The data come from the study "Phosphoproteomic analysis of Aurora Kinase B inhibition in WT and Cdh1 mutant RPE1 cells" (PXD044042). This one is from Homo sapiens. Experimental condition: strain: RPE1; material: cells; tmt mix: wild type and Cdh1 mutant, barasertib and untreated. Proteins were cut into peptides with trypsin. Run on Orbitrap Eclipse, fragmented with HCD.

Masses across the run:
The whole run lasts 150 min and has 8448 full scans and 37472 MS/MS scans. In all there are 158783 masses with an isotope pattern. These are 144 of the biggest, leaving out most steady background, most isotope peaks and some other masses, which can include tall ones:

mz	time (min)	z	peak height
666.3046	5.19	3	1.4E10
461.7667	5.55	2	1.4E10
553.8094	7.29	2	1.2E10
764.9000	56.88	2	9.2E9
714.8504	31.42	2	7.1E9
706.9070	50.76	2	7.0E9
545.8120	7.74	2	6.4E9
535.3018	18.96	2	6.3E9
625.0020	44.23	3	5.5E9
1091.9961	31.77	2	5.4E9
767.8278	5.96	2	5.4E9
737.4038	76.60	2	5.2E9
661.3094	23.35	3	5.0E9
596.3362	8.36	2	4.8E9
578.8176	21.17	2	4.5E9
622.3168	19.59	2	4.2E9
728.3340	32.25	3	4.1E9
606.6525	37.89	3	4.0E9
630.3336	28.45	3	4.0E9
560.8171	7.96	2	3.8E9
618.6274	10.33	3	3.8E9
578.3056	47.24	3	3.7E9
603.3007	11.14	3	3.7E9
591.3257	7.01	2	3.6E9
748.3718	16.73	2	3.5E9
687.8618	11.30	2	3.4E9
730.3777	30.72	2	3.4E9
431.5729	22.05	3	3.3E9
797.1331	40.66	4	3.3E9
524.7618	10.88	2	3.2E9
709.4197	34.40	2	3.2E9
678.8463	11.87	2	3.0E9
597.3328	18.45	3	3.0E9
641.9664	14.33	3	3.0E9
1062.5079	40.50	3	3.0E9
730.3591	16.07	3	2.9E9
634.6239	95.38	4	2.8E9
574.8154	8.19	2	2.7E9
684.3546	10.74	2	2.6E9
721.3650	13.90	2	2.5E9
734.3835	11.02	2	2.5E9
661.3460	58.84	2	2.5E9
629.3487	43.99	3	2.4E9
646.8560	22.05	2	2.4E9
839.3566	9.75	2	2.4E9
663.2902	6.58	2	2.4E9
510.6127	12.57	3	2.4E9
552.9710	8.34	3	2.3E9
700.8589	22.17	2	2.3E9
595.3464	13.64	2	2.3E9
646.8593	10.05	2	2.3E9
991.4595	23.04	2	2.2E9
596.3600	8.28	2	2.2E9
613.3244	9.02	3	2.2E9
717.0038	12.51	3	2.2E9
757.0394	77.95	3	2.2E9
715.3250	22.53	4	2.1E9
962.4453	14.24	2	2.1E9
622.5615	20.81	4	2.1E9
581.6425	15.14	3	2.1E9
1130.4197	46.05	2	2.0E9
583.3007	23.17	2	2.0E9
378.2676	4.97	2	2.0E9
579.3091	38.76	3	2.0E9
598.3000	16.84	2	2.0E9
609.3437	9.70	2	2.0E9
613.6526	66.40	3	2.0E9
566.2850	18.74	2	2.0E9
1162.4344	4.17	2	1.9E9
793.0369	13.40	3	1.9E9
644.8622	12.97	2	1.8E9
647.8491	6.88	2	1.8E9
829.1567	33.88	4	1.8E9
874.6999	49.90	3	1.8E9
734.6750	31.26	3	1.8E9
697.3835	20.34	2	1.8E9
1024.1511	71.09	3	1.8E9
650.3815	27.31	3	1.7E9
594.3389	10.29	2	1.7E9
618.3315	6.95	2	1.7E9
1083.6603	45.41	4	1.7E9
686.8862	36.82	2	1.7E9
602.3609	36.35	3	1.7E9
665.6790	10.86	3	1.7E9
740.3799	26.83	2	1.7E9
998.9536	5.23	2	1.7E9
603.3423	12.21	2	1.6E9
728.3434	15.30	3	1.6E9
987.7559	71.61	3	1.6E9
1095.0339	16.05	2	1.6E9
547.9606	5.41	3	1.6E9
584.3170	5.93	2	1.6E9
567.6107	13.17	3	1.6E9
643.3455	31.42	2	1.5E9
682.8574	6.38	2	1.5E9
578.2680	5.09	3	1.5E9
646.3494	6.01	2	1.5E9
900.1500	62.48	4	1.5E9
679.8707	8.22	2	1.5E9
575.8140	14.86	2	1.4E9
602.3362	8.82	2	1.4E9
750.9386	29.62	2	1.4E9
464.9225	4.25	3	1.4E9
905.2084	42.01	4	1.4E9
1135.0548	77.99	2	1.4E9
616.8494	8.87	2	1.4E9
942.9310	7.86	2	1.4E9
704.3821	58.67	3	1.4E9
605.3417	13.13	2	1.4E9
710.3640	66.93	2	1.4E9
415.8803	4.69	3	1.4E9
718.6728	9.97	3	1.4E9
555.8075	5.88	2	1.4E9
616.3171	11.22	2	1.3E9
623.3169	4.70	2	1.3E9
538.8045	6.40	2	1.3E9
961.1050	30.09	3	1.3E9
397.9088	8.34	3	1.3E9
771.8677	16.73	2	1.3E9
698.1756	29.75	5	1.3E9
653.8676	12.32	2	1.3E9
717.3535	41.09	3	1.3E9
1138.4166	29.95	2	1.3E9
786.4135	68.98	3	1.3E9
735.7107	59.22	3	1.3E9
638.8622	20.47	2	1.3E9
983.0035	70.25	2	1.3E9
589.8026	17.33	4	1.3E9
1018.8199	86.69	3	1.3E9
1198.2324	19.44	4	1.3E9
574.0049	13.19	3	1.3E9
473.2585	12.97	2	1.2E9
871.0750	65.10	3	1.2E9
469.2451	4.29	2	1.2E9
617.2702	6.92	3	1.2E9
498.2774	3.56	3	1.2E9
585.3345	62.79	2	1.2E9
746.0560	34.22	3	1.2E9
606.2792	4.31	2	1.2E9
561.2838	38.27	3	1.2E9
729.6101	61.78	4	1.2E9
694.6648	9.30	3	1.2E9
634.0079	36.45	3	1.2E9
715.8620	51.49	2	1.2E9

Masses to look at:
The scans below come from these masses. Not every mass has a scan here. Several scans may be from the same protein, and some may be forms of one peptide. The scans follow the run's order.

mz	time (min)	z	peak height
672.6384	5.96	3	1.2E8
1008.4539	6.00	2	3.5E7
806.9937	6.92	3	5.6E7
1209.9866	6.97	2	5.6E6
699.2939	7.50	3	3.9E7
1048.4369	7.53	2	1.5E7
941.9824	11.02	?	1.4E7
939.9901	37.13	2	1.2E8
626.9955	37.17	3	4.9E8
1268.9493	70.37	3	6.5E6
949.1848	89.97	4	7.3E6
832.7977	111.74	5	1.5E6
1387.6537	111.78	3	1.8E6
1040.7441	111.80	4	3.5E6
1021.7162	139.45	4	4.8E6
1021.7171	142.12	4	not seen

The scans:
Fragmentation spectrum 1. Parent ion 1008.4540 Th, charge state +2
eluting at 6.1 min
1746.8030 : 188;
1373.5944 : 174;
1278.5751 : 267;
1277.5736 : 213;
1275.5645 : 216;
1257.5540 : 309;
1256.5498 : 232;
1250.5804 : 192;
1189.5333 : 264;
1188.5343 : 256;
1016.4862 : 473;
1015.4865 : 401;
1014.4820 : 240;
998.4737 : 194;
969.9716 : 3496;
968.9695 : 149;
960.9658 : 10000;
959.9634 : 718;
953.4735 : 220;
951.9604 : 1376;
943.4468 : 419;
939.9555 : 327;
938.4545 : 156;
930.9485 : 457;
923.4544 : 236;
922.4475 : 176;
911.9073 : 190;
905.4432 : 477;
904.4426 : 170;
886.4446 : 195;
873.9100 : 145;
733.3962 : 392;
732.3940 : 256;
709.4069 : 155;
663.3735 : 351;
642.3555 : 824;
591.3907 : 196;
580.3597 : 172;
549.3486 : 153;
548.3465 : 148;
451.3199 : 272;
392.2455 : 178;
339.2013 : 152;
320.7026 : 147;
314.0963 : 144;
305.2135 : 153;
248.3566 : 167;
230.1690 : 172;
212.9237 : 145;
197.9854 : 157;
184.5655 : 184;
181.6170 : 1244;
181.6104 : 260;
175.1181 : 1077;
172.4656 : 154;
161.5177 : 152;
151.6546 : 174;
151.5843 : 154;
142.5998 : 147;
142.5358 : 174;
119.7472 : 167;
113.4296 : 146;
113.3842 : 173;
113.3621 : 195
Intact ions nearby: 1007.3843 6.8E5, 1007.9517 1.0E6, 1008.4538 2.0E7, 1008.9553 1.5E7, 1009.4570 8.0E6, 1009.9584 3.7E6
Call: (+304.21)-SRDS(+79.97)GDENEPIQER (0.90)
Assignments: 175.1181 y1, 305.2135 intact tag, 392.2455 b1, 548.3465 b2, 642.3555 y5, 663.3735 b3, 732.3940 b4-H3PO4, 904.4426 b6-H3PO4, 1014.4820 y8

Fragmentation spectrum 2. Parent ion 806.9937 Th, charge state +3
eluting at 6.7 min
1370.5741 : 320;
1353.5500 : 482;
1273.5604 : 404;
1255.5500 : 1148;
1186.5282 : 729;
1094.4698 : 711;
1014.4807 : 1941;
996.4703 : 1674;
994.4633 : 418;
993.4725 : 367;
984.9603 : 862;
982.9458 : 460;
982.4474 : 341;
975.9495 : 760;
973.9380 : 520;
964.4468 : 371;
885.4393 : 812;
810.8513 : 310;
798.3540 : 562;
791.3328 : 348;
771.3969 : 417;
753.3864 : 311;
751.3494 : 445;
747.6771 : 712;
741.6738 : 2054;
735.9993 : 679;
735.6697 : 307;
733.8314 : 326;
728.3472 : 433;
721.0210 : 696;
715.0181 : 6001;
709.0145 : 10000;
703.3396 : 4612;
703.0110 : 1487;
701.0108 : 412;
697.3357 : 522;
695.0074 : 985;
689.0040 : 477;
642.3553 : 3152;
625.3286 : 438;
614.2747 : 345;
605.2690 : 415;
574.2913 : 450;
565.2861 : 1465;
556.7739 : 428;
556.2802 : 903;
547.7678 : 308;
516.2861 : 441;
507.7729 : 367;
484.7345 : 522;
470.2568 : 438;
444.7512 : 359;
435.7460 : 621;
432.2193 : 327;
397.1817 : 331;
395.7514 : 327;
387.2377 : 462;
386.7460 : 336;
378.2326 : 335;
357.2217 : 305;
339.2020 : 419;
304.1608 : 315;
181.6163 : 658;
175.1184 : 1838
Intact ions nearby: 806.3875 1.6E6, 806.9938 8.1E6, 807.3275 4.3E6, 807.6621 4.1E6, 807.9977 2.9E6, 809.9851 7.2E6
Against scan 1, the neutral mass is about 403.07 Da heavier. The peaks in common include scan 1's y1, y5 and y8.
Call: (+304.21)-S(+79.97)RS(+79.97)RDS(+79.97)GDENEPIQER (0.98)
Assignments: 175.1184 y1, 304.1608 y2, 339.2020 internal PIQ, 432.2193 y3, 484.7345 b5-H3PO4 2+, 625.3286 y5-NH3, 642.3553 y5, 697.3357 b3-H3PO4, 753.3864 y6-H2O, 771.3969 y6, 885.4393 y7, 996.4703 y8-H2O, 1014.4807 y8, 1186.5282 y10, 1255.5500 y11-H3PO4, 1370.5741 y12-H3PO4

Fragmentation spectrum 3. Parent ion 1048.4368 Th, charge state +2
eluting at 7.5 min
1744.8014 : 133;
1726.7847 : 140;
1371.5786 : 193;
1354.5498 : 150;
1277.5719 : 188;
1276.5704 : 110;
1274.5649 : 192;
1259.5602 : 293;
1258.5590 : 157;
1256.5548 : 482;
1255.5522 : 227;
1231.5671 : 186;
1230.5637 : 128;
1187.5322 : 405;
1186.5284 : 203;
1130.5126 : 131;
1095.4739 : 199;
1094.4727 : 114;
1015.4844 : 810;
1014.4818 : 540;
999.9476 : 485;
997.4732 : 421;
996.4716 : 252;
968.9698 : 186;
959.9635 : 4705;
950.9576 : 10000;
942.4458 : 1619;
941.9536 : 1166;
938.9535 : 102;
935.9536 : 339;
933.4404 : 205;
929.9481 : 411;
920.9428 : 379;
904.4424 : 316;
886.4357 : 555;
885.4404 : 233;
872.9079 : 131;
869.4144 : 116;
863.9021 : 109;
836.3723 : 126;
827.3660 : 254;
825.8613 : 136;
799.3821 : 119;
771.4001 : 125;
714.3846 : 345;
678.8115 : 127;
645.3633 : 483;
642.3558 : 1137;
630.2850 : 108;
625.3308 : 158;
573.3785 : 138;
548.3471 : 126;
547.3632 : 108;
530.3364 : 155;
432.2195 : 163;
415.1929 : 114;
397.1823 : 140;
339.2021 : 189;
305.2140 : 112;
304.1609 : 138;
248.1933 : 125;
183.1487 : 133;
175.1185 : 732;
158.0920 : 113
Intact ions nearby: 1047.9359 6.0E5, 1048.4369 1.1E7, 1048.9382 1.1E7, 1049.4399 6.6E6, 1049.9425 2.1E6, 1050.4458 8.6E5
Compared with scan 1, the neutral mass is about 79.97 Da heavier. The peaks in common include scan 1's y1, y5 and y8.
Call: (+304.21)-S(+79.97)RDS(+79.97)GDENEPIQER (0.99)
Assignments: 158.0920 y1-NH3, 175.1185 y1, 304.1609 y2, 305.2140 intact tag, 415.1929 y3-NH3, 432.2195 y3, 530.3364 b2-H3PO4, 625.3308 y5-NH3, 642.3558 y5, 645.3633 b3-H3PO4, 771.4001 y6, 885.4404 y7, 996.4716 y8-H2O, 1014.4818 y8, 1186.5284 y10, 1255.5522 y11-H3PO4

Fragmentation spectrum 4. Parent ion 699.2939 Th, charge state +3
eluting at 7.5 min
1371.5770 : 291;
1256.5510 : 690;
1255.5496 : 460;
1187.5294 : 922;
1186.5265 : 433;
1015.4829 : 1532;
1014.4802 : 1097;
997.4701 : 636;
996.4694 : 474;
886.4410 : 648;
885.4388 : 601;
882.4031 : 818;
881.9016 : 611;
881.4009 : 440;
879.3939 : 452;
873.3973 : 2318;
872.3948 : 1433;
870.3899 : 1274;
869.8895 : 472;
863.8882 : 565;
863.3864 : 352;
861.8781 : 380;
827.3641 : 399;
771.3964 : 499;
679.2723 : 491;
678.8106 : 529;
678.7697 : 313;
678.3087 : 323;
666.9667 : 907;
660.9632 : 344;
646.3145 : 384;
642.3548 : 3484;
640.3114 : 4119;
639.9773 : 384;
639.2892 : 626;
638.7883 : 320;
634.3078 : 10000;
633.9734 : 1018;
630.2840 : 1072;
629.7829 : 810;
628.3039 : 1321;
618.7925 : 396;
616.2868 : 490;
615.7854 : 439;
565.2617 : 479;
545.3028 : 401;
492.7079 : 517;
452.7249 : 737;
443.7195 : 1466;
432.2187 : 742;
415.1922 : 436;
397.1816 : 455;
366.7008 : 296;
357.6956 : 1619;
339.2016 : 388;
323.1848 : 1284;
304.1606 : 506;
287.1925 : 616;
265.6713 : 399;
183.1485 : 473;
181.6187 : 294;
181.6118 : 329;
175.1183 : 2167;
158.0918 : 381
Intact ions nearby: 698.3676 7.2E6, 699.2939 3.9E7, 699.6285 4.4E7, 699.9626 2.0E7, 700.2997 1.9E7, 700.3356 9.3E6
The same neutral mass as scan 3, in a different charge state and at about the same time. Shared peaks include scan 3's y1, y2, y3, y5, y6, y7, y8 and y10.
Call: (+304.21)-S(+79.97)RDS(+79.97)GDENEPIQER (0.99)
Assignments: 158.0918 y1-NH3, 175.1183 y1, 265.6713 b2-H3PO4 2+, 304.1606 y2, 323.1848 b3-H3PO4 2+, 339.2016 internal PIQ, 415.1922 y3-NH3, 432.2187 y3, 492.7079 b6-H3PO4 2+, 545.3028 y4, 565.2617 y9 2+, 642.3548 y5, 678.7697 b9-H3PO4 2+, 679.2723 b9-H3PO4 2+ M+1, 771.3964 y6, 885.4388 y7, 886.4410 y7 M+1, 996.4694 y8-H2O, 1014.4802 y8, 1186.5265 y10, 1255.5496 y11-H3PO4, 1256.5510 y11-H3PO4 M+1

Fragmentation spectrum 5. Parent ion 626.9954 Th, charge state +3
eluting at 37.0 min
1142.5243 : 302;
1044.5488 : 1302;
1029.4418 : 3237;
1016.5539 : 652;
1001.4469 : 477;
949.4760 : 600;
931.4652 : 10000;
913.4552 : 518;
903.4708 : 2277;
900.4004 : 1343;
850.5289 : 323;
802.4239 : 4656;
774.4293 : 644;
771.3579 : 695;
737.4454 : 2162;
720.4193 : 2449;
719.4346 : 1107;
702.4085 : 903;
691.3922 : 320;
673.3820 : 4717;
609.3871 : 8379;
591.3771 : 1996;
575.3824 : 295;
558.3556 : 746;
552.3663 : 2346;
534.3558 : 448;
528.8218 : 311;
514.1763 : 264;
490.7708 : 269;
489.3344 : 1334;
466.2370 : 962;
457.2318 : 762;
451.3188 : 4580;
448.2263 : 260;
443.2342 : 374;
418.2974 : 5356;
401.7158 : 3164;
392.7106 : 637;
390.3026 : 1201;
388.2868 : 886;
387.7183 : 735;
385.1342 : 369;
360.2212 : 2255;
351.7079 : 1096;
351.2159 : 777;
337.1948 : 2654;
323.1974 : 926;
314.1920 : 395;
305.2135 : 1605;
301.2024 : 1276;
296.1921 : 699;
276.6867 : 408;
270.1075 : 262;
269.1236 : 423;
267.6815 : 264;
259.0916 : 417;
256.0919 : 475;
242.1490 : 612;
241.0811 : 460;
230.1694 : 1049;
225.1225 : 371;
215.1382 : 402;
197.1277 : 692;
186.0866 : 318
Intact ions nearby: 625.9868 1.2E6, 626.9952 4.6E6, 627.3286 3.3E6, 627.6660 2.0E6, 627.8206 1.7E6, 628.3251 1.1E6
Call: (+304.21)-IAS(+79.97)DEEIQGTK(+304.21) (0.99)
Assignments: 186.0866 internal QG, 241.0811 internal EE-H2O, 242.1490 internal IQ, 259.0916 internal EE, 267.6815 y2-H2O 2+, 276.6867 y2 2+, 296.1921 y3-H2O 2+, 305.2135 intact tag, 360.2212 y4-H2O 2+, 390.3026 a1, 418.2974 b1, 451.3188 y1, 489.3344 b2, 534.3558 y2-H2O, 552.3663 y2, 558.3556 b3-H3PO4, 591.3771 y3-H2O, 609.3871 y3, 673.3820 b4-H3PO4, 719.4346 y4-H2O, 720.4193 y4-NH3, 737.4454 y4, 771.3579 b4, 802.4239 b5-H3PO4, 850.5289 y5, 900.4004 b5, 931.4652 b6-H3PO4, 1001.4469 a6, 1029.4418 b6, 1044.5488 b7-H3PO4, 1142.5243 b7

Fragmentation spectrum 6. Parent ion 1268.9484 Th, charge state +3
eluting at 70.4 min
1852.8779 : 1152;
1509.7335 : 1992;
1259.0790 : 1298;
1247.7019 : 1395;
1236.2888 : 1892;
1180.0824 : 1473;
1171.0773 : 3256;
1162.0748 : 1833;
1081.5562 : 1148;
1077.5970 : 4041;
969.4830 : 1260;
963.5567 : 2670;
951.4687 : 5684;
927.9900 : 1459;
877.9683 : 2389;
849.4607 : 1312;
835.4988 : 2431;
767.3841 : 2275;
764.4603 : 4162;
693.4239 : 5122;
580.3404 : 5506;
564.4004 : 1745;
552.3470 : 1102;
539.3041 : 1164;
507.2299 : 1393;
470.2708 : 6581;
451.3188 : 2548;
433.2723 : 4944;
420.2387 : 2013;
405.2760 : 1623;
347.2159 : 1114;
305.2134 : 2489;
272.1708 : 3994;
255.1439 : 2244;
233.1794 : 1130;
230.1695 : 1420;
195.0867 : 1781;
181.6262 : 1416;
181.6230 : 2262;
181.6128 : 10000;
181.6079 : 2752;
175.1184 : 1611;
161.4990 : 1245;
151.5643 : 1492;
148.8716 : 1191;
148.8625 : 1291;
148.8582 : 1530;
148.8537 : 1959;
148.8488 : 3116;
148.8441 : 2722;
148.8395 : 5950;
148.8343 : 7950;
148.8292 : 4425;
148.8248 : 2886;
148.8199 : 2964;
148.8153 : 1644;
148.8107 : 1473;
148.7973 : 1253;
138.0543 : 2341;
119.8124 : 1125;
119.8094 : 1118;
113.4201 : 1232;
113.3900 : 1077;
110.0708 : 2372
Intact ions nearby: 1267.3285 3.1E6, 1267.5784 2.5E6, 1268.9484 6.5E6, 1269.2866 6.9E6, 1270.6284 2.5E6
Call: (+304.21)-QFIAAQNLGPASGHGTPASSPSSSSLPSPMS(+79.97)PTPR at M+1 (0.80)
Assignments: 110.0708 imm H, 175.1184 y1, 255.1439 y2-NH3, 272.1708 y2, 305.2134 intact tag, 405.2760 a1, 433.2723 b1, 470.2708 y4, 507.2299 internal PASGHG, 552.3470 a2, 580.3404 b2, 693.4239 b3, 764.4603 b4, 767.3841 y7-H3PO4, 835.4988 b5, 927.9900 b16 2+, 951.4687 y9-H3PO4, 963.5567 b6, 1077.5970 b7, 1247.7019 b9, 1509.7335 y15-H3PO4

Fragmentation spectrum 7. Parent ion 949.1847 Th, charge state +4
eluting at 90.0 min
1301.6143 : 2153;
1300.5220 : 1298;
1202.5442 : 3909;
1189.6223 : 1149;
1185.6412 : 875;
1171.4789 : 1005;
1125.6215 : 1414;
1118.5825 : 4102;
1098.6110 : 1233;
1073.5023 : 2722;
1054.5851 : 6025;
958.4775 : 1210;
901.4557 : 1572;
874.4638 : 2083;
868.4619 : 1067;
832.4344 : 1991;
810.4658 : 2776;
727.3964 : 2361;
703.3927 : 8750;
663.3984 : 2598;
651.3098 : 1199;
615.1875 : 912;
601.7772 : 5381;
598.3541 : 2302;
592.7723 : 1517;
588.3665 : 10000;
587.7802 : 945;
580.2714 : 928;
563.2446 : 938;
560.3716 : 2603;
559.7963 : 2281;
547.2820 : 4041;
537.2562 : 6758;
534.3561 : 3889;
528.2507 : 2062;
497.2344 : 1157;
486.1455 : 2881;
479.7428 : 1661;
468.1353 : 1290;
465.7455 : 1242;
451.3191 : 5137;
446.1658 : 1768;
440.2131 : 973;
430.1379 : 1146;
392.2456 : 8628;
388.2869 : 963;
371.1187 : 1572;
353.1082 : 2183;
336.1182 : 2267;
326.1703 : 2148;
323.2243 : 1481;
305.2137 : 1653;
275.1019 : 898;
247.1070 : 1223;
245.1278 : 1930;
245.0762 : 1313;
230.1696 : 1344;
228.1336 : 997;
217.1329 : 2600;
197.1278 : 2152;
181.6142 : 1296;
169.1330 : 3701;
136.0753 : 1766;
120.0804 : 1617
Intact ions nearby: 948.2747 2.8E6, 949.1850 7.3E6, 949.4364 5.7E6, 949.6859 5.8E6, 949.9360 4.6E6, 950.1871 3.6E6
Call: (+304.21)-SPVDES(+79.97)GDEVQYGDVPVENGM(+15.99)APFFEM(+15.99)K(+304.21) (0.99)
Assignments: 120.0804 imm F, 136.0753 imm Y, 169.1330 internal PV-CO, 197.1278 internal PV, 217.1329 internal PF-CO, 228.1336 internal VQ, 245.0762 internal DE, 245.1278 internal PF, 305.2137 intact tag, 326.1703 internal PVE, 336.1182 internal YGD, 392.2456 b1, 440.2131 internal PVEN, 451.3191 y1, 497.2344 internal PVENG, 534.3561 y2-CH4SO, 559.7963 y6 2+, 560.3716 a3, 588.3665 b3, 598.3541 y2, 663.3984 y3-CH4SO, 703.3927 b4, 727.3964 y3, 810.4658 y4-CH4SO, 832.4344 b5, 874.4638 y4, 901.4557 b6-H3PO4, 958.4775 b7-H3PO4, 1054.5851 y6-CH4SO, 1073.5023 b8-H3PO4, 1118.5825 y6, 1125.6215 y7-CH4SO, 1171.4789 b8, 1189.6223 y7, 1202.5442 b9-H3PO4, 1300.5220 b9, 1301.6143 b10-H3PO4

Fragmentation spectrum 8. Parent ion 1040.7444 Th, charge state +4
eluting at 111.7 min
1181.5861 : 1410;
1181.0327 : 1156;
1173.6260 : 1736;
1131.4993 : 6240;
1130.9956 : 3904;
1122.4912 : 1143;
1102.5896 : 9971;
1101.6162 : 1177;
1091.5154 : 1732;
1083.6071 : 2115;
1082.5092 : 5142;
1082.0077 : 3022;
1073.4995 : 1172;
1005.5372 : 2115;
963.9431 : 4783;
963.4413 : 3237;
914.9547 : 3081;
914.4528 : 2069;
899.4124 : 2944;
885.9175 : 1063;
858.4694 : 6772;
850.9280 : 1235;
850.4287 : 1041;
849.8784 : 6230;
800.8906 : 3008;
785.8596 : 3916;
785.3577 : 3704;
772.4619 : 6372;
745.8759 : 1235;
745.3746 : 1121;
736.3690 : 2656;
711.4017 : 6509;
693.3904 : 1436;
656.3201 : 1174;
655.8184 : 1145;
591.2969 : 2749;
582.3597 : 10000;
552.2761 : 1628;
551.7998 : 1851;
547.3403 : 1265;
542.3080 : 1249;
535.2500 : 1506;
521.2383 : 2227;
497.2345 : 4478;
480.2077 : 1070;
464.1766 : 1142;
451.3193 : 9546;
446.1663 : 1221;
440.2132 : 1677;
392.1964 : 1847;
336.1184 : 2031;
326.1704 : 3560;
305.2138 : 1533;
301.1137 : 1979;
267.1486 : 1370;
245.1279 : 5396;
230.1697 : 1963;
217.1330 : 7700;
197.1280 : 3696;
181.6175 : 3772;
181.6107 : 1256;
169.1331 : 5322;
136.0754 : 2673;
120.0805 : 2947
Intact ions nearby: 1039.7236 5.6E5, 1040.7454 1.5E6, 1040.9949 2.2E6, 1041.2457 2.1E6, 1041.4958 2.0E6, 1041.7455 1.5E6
Call: (+304.21)-LERS(+79.97)PVDESGDEVQYGDVPVENGMAPFFEMK(+304.21) (0.99)
Assignments: 120.0805 imm F, 136.0754 imm Y, 169.1331 internal PV-CO, 197.1280 internal PV, 217.1330 internal PF-CO, 245.1279 internal PF, 301.1137 internal ENG, 305.2138 intact tag, 326.1704 internal PVE, 336.1184 internal YGD, 392.1964 internal PFF, 440.2132 internal PVEN, 451.3193 y1, 464.1766 internal QYGD, 497.2345 internal PVENG, 521.2383 internal PFFE, 542.3080 b7-H3PO4 2+, 547.3403 b2, 551.7998 y6 2+, 582.3597 y2, 591.2969 b7 2+, 655.8184 b8 2+, 656.3201 b8 2+ M+1, 693.3904 y3-H2O, 711.4017 y3, 736.3690 b11-H3PO4 2+, 772.4619 b4-H3PO4, 785.3577 b11 2+, 785.8596 b11 2+ M+1, 800.8906 b12-H3PO4 2+, 849.8784 b12 2+, 850.4287 b13-H3PO4 2+, 850.9280 b13-H3PO4 2+ M+1, 858.4694 y4, 899.4124 b13 2+, 914.4528 b14-H3PO4 2+, 914.9547 b14-H3PO4 2+ M+1, 963.4413 b14 2+, 963.9431 b14 2+ M+1, 1005.5372 y5, 1082.0077 b17-H3PO4 2+, 1082.5092 b17-H3PO4 2+ M+1, 1083.6071 b7-H3PO4, 1102.5896 y6, 1122.4912 b17-NH3 2+, 1130.9956 b17 2+, 1131.4993 b17 2+ M+1, 1173.6260 y7, 1181.5861 b7

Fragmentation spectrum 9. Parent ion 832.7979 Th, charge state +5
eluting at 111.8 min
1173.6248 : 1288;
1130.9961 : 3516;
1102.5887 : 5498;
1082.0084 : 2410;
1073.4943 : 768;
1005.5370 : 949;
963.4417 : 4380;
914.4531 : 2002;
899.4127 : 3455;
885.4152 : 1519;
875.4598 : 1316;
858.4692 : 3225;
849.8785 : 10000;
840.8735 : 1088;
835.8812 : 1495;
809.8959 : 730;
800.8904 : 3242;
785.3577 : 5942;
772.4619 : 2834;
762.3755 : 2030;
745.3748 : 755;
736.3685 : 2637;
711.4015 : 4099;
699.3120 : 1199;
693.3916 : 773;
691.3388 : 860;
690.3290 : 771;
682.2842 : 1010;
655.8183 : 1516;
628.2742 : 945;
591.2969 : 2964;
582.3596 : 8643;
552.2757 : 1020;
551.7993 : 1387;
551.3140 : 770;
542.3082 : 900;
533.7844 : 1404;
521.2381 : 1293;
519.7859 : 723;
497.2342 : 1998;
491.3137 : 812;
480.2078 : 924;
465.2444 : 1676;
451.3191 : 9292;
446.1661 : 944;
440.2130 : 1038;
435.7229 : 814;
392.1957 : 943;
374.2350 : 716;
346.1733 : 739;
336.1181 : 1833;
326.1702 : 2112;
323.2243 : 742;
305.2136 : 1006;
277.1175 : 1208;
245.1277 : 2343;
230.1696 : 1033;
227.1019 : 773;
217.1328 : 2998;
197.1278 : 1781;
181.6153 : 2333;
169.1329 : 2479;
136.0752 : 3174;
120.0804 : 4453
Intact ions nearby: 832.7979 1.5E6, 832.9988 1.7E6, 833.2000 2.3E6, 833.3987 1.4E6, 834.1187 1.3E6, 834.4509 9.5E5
The same neutral mass as scan 8, at another charge and at about the same time. The peaks in common include scan 8's y1, y2, y3, y4, y5, y6, y6 2+ and y7.
Call: (+304.21)-LERS(+79.97)PVDESGDEVQYGDVPVENGMAPFFEMK(+304.21) (0.99)
Assignments: 120.0804 imm F, 136.0752 imm Y, 169.1329 internal PV-CO, 197.1278 internal PV, 217.1328 internal PF-CO, 245.1277 internal PF, 277.1175 internal FE, 305.2136 intact tag, 326.1702 internal PVE, 336.1181 internal YGD, 392.1957 internal PFF, 435.7229 b4 2+, 440.2130 internal PVEN, 451.3191 y1, 497.2342 internal PVENG, 521.2381 internal PFFE, 533.7844 b6 2+, 542.3082 b7-H3PO4 2+, 551.7993 y6 2+, 582.3596 y2, 591.2969 b7 2+, 628.2742 internal PVENGM, 655.8183 b8 2+, 690.3290 b9-H2O 2+, 693.3916 y3-H2O, 711.4015 y3, 736.3685 b11-H3PO4 2+, 772.4619 b4-H3PO4, 785.3577 b11 2+, 800.8904 b12-H3PO4 2+, 840.8735 b12-H2O 2+, 849.8785 b12 2+, 858.4692 y4, 899.4127 b13 2+, 914.4531 b14-H3PO4 2+, 963.4417 b14 2+, 1005.5370 y5, 1073.4943 b16 2+, 1082.0084 b17-H3PO4 2+, 1102.5887 y6, 1130.9961 b17 2+, 1173.6248 y7

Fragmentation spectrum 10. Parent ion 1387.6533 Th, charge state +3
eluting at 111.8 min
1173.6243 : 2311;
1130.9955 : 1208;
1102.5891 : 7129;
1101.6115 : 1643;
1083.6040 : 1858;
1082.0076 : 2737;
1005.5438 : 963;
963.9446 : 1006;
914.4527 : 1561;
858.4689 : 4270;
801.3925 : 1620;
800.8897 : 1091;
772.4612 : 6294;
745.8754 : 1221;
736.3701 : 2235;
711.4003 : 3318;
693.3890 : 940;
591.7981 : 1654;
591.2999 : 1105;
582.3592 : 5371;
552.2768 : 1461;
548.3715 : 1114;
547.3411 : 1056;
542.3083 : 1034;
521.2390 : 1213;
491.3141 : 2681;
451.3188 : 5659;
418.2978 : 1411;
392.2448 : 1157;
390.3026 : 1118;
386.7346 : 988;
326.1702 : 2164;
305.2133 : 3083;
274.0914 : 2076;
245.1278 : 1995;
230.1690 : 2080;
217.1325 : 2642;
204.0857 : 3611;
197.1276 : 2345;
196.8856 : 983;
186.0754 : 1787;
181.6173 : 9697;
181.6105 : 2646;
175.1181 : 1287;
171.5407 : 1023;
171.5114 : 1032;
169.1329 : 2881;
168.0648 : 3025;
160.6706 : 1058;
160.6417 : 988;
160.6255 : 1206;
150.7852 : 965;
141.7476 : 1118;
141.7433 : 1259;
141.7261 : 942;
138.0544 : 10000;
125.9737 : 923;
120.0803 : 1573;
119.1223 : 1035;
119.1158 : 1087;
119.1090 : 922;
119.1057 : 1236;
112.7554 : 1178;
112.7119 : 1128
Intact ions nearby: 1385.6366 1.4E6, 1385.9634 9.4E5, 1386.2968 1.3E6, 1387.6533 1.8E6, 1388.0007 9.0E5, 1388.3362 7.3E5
Against scan 9, this peptide measures about 0.98 Da heavier. Shared peaks include that scan's b17 2+, y1, y2, y3, y4, y5, y6 and y7.
Call: (+304.21)-LERS(+79.97)PVDESGDEVQYGDVPVEN(+0.98)GMAPFFEMK(+304.21) (0.80); alternatively (+304.21)-LERS(+79.97)PVDESGDEVQYGDVPVENGMAPFFEMK(+304.21) at M+1 (0.05)
Either deamidation, or the instrument picked a heavier isotope.
Assignments (best match): 120.0803 imm F, 305.2133 intact tag, 326.1702 internal PVE, 386.7346 b4-H3PO4 2+, 390.3026 a1, 418.2978 b1, 451.3188 y1, 521.2390 internal PFFE, 542.3083 b7-H3PO4 2+, 547.3411 b2, 582.3592 y2, 591.2999 b7 2+, 693.3890 y3-H2O, 711.4003 y3, 736.3701 b11-H3PO4 2+, 772.4612 b4-H3PO4, 800.8897 b12-H3PO4 2+, 801.3925 b12-H3PO4 2+ M+1, 858.4689 y4, 914.4527 b14-H3PO4 2+, 1005.5438 y5, 1082.0076 b17-H3PO4 2+, 1083.6040 b7-H3PO4, 1102.5891 y6, 1130.9955 b17 2+, 1173.6243 y7

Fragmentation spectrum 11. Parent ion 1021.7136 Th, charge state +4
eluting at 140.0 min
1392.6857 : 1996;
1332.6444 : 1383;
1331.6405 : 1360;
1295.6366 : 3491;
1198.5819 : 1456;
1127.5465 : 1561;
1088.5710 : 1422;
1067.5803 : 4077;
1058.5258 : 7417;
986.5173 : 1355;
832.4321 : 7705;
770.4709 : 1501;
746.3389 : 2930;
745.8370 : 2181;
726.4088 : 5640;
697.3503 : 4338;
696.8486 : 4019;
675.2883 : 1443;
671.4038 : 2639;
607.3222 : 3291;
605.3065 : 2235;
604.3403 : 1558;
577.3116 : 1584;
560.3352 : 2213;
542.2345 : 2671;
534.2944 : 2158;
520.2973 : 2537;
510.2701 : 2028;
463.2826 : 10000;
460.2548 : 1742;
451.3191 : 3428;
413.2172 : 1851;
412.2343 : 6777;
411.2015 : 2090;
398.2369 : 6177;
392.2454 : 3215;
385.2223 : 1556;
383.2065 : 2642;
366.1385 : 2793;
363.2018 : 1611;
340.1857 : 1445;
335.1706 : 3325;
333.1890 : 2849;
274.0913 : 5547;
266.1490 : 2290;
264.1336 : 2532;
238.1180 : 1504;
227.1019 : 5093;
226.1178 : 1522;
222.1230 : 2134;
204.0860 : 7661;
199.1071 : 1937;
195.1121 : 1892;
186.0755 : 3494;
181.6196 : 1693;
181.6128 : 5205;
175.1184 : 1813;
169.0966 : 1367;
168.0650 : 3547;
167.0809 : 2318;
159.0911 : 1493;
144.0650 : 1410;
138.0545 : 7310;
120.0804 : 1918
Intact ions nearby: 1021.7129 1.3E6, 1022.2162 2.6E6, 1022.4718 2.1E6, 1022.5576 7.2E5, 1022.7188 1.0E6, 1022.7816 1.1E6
Call: (+304.21)-SAPPS(+79.97)PPFPPPPAFPELAAC(+57.02)T(+79.97)PPAS(+79.97)PEPMSALASR (0.90)
Assignments: 120.0804 imm F, 175.1184 y1, 266.1490 internal APP, 333.1890 y3, 340.1857 internal PEL, 363.2018 internal PPPA, 392.2454 b1, 413.2172 internal PPAF, 460.2548 internal PPPPA, 463.2826 b2, 510.2701 internal PPPAF, 560.3352 b3, 604.3403 y6, 607.3222 internal PPPPAF, 696.8486 y14-H3PO4 2+, 697.3503 y14-H3PO4 2+ M+1, 726.4088 b5-H3PO4, 745.8370 y14 2+, 746.3389 y14 2+ M+1, 832.4321 y8, 1058.5258 y10, 1067.5803 b8-H3PO4, 1127.5465 y11-H3PO4, 1198.5819 y12-H3PO4, 1295.6366 y13-H3PO4, 1392.6857 y14-H3PO4

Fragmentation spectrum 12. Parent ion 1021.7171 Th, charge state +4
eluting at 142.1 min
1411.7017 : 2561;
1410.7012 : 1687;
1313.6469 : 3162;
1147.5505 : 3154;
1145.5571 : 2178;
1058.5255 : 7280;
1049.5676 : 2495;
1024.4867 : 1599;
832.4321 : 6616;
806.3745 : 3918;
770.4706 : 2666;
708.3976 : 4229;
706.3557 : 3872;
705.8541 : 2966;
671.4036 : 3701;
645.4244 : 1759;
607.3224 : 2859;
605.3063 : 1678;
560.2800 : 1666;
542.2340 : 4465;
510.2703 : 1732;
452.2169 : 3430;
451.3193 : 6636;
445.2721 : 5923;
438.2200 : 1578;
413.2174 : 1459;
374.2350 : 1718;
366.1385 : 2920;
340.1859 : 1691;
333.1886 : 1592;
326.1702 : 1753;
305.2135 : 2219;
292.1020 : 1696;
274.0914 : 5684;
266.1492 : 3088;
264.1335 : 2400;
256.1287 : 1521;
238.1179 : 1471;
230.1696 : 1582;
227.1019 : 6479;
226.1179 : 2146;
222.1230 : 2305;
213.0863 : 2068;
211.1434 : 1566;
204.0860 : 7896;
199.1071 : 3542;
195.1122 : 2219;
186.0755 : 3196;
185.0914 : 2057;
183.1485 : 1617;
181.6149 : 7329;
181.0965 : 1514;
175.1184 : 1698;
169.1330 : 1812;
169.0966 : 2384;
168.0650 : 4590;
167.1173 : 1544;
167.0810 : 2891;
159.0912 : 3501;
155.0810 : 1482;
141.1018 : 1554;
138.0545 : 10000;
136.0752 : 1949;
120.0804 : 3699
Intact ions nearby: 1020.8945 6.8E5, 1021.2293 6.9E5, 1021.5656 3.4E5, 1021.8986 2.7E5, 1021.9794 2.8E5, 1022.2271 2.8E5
Same precursor as scan 11, but 2 min later. A modification may sit on another residue here, which would move the fragments between the two sites. Recurring here: that scan's y1, y3, y8 and y10.
Call: (+304.21)-S(+79.97)APPS(+79.97)PPFPPPPAFPELAAC(+57.02)T(+79.97)PPASPEPMSALASR (0.90)
Assignments: 120.0804 imm F, 175.1184 y1, 238.1179 internal PAS-H2O, 256.1287 internal PAS, 266.1492 internal APP, 305.2135 intact tag, 333.1886 y3, 340.1859 internal PEL, 413.2174 internal PPAF, 445.2721 b2-H3PO4, 510.2703 internal PPPAF, 607.3224 internal PPPPAF, 705.8541 y14 2+, 706.3557 y14 2+ M+1, 806.3745 b5-H3PO4, 832.4321 y8, 1058.5255 y10, 1145.5571 y11, 1147.5505 b8-H3PO4, 1313.6469 y13, 1410.7012 y14, 1411.7017 y14 M+1

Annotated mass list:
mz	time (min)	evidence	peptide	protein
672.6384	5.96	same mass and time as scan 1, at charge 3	(+304.21)-SRDS(+79.97)GDENEPIQER	PALLD
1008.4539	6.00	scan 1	(+304.21)-SRDS(+79.97)GDENEPIQER	PALLD
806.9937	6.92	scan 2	(+304.21)-S(+79.97)RS(+79.97)RDS(+79.97)GDENEPIQER	PALLD
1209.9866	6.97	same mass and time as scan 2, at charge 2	(+304.21)-S(+79.97)RS(+79.97)RDS(+79.97)GDENEPIQER	PALLD
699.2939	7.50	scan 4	(+304.21)-S(+79.97)RDS(+79.97)GDENEPIQER	PALLD
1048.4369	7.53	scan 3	(+304.21)-S(+79.97)RDS(+79.97)GDENEPIQER	PALLD
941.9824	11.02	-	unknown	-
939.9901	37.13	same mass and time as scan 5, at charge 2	(+304.21)-IAS(+79.97)DEEIQGTK(+304.21)	PALLD
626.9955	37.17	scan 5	(+304.21)-IAS(+79.97)DEEIQGTK(+304.21)	PALLD
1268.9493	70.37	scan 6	(+304.21)-QFIAAQNLGPASGHGTPASSPSSSSLPSPMS(+79.97)PTPR at M+1 (uncertain)	PALLD, if the peptide is right
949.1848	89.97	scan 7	(+304.21)-SPVDES(+79.97)GDEVQYGDVPVENGM(+15.99)APFFEM(+15.99)K(+304.21)	PALLD
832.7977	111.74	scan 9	(+304.21)-LERS(+79.97)PVDESGDEVQYGDVPVENGMAPFFEMK(+304.21)	PALLD
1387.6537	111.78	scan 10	(+304.21)-LERS(+79.97)PVDESGDEVQYGDVPVEN(+0.98)GMAPFFEMK(+304.21) (uncertain)	PALLD
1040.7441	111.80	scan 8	(+304.21)-LERS(+79.97)PVDESGDEVQYGDVPVENGMAPFFEMK(+304.21)	PALLD
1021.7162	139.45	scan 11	(+304.21)-SAPPS(+79.97)PPFPPPPAFPELAAC(+57.02)T(+79.97)PPAS(+79.97)PEPMSALASR	PALLD
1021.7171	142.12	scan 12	(+304.21)-S(+79.97)APPS(+79.97)PPFPPPPAFPELAAC(+57.02)T(+79.97)PPASPEPMSALASR	PALLD

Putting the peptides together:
- Scans 1, 2, 3, 4, 5, 7, 8, 9, 10, 11 and 12: 6 peptides of Palladin (PALLD, Q8WX93). These scans cover residues 684-718, 891-901, 976-1006 and 1116-1131 of its 1383 residues. Scan 6 may belong here too.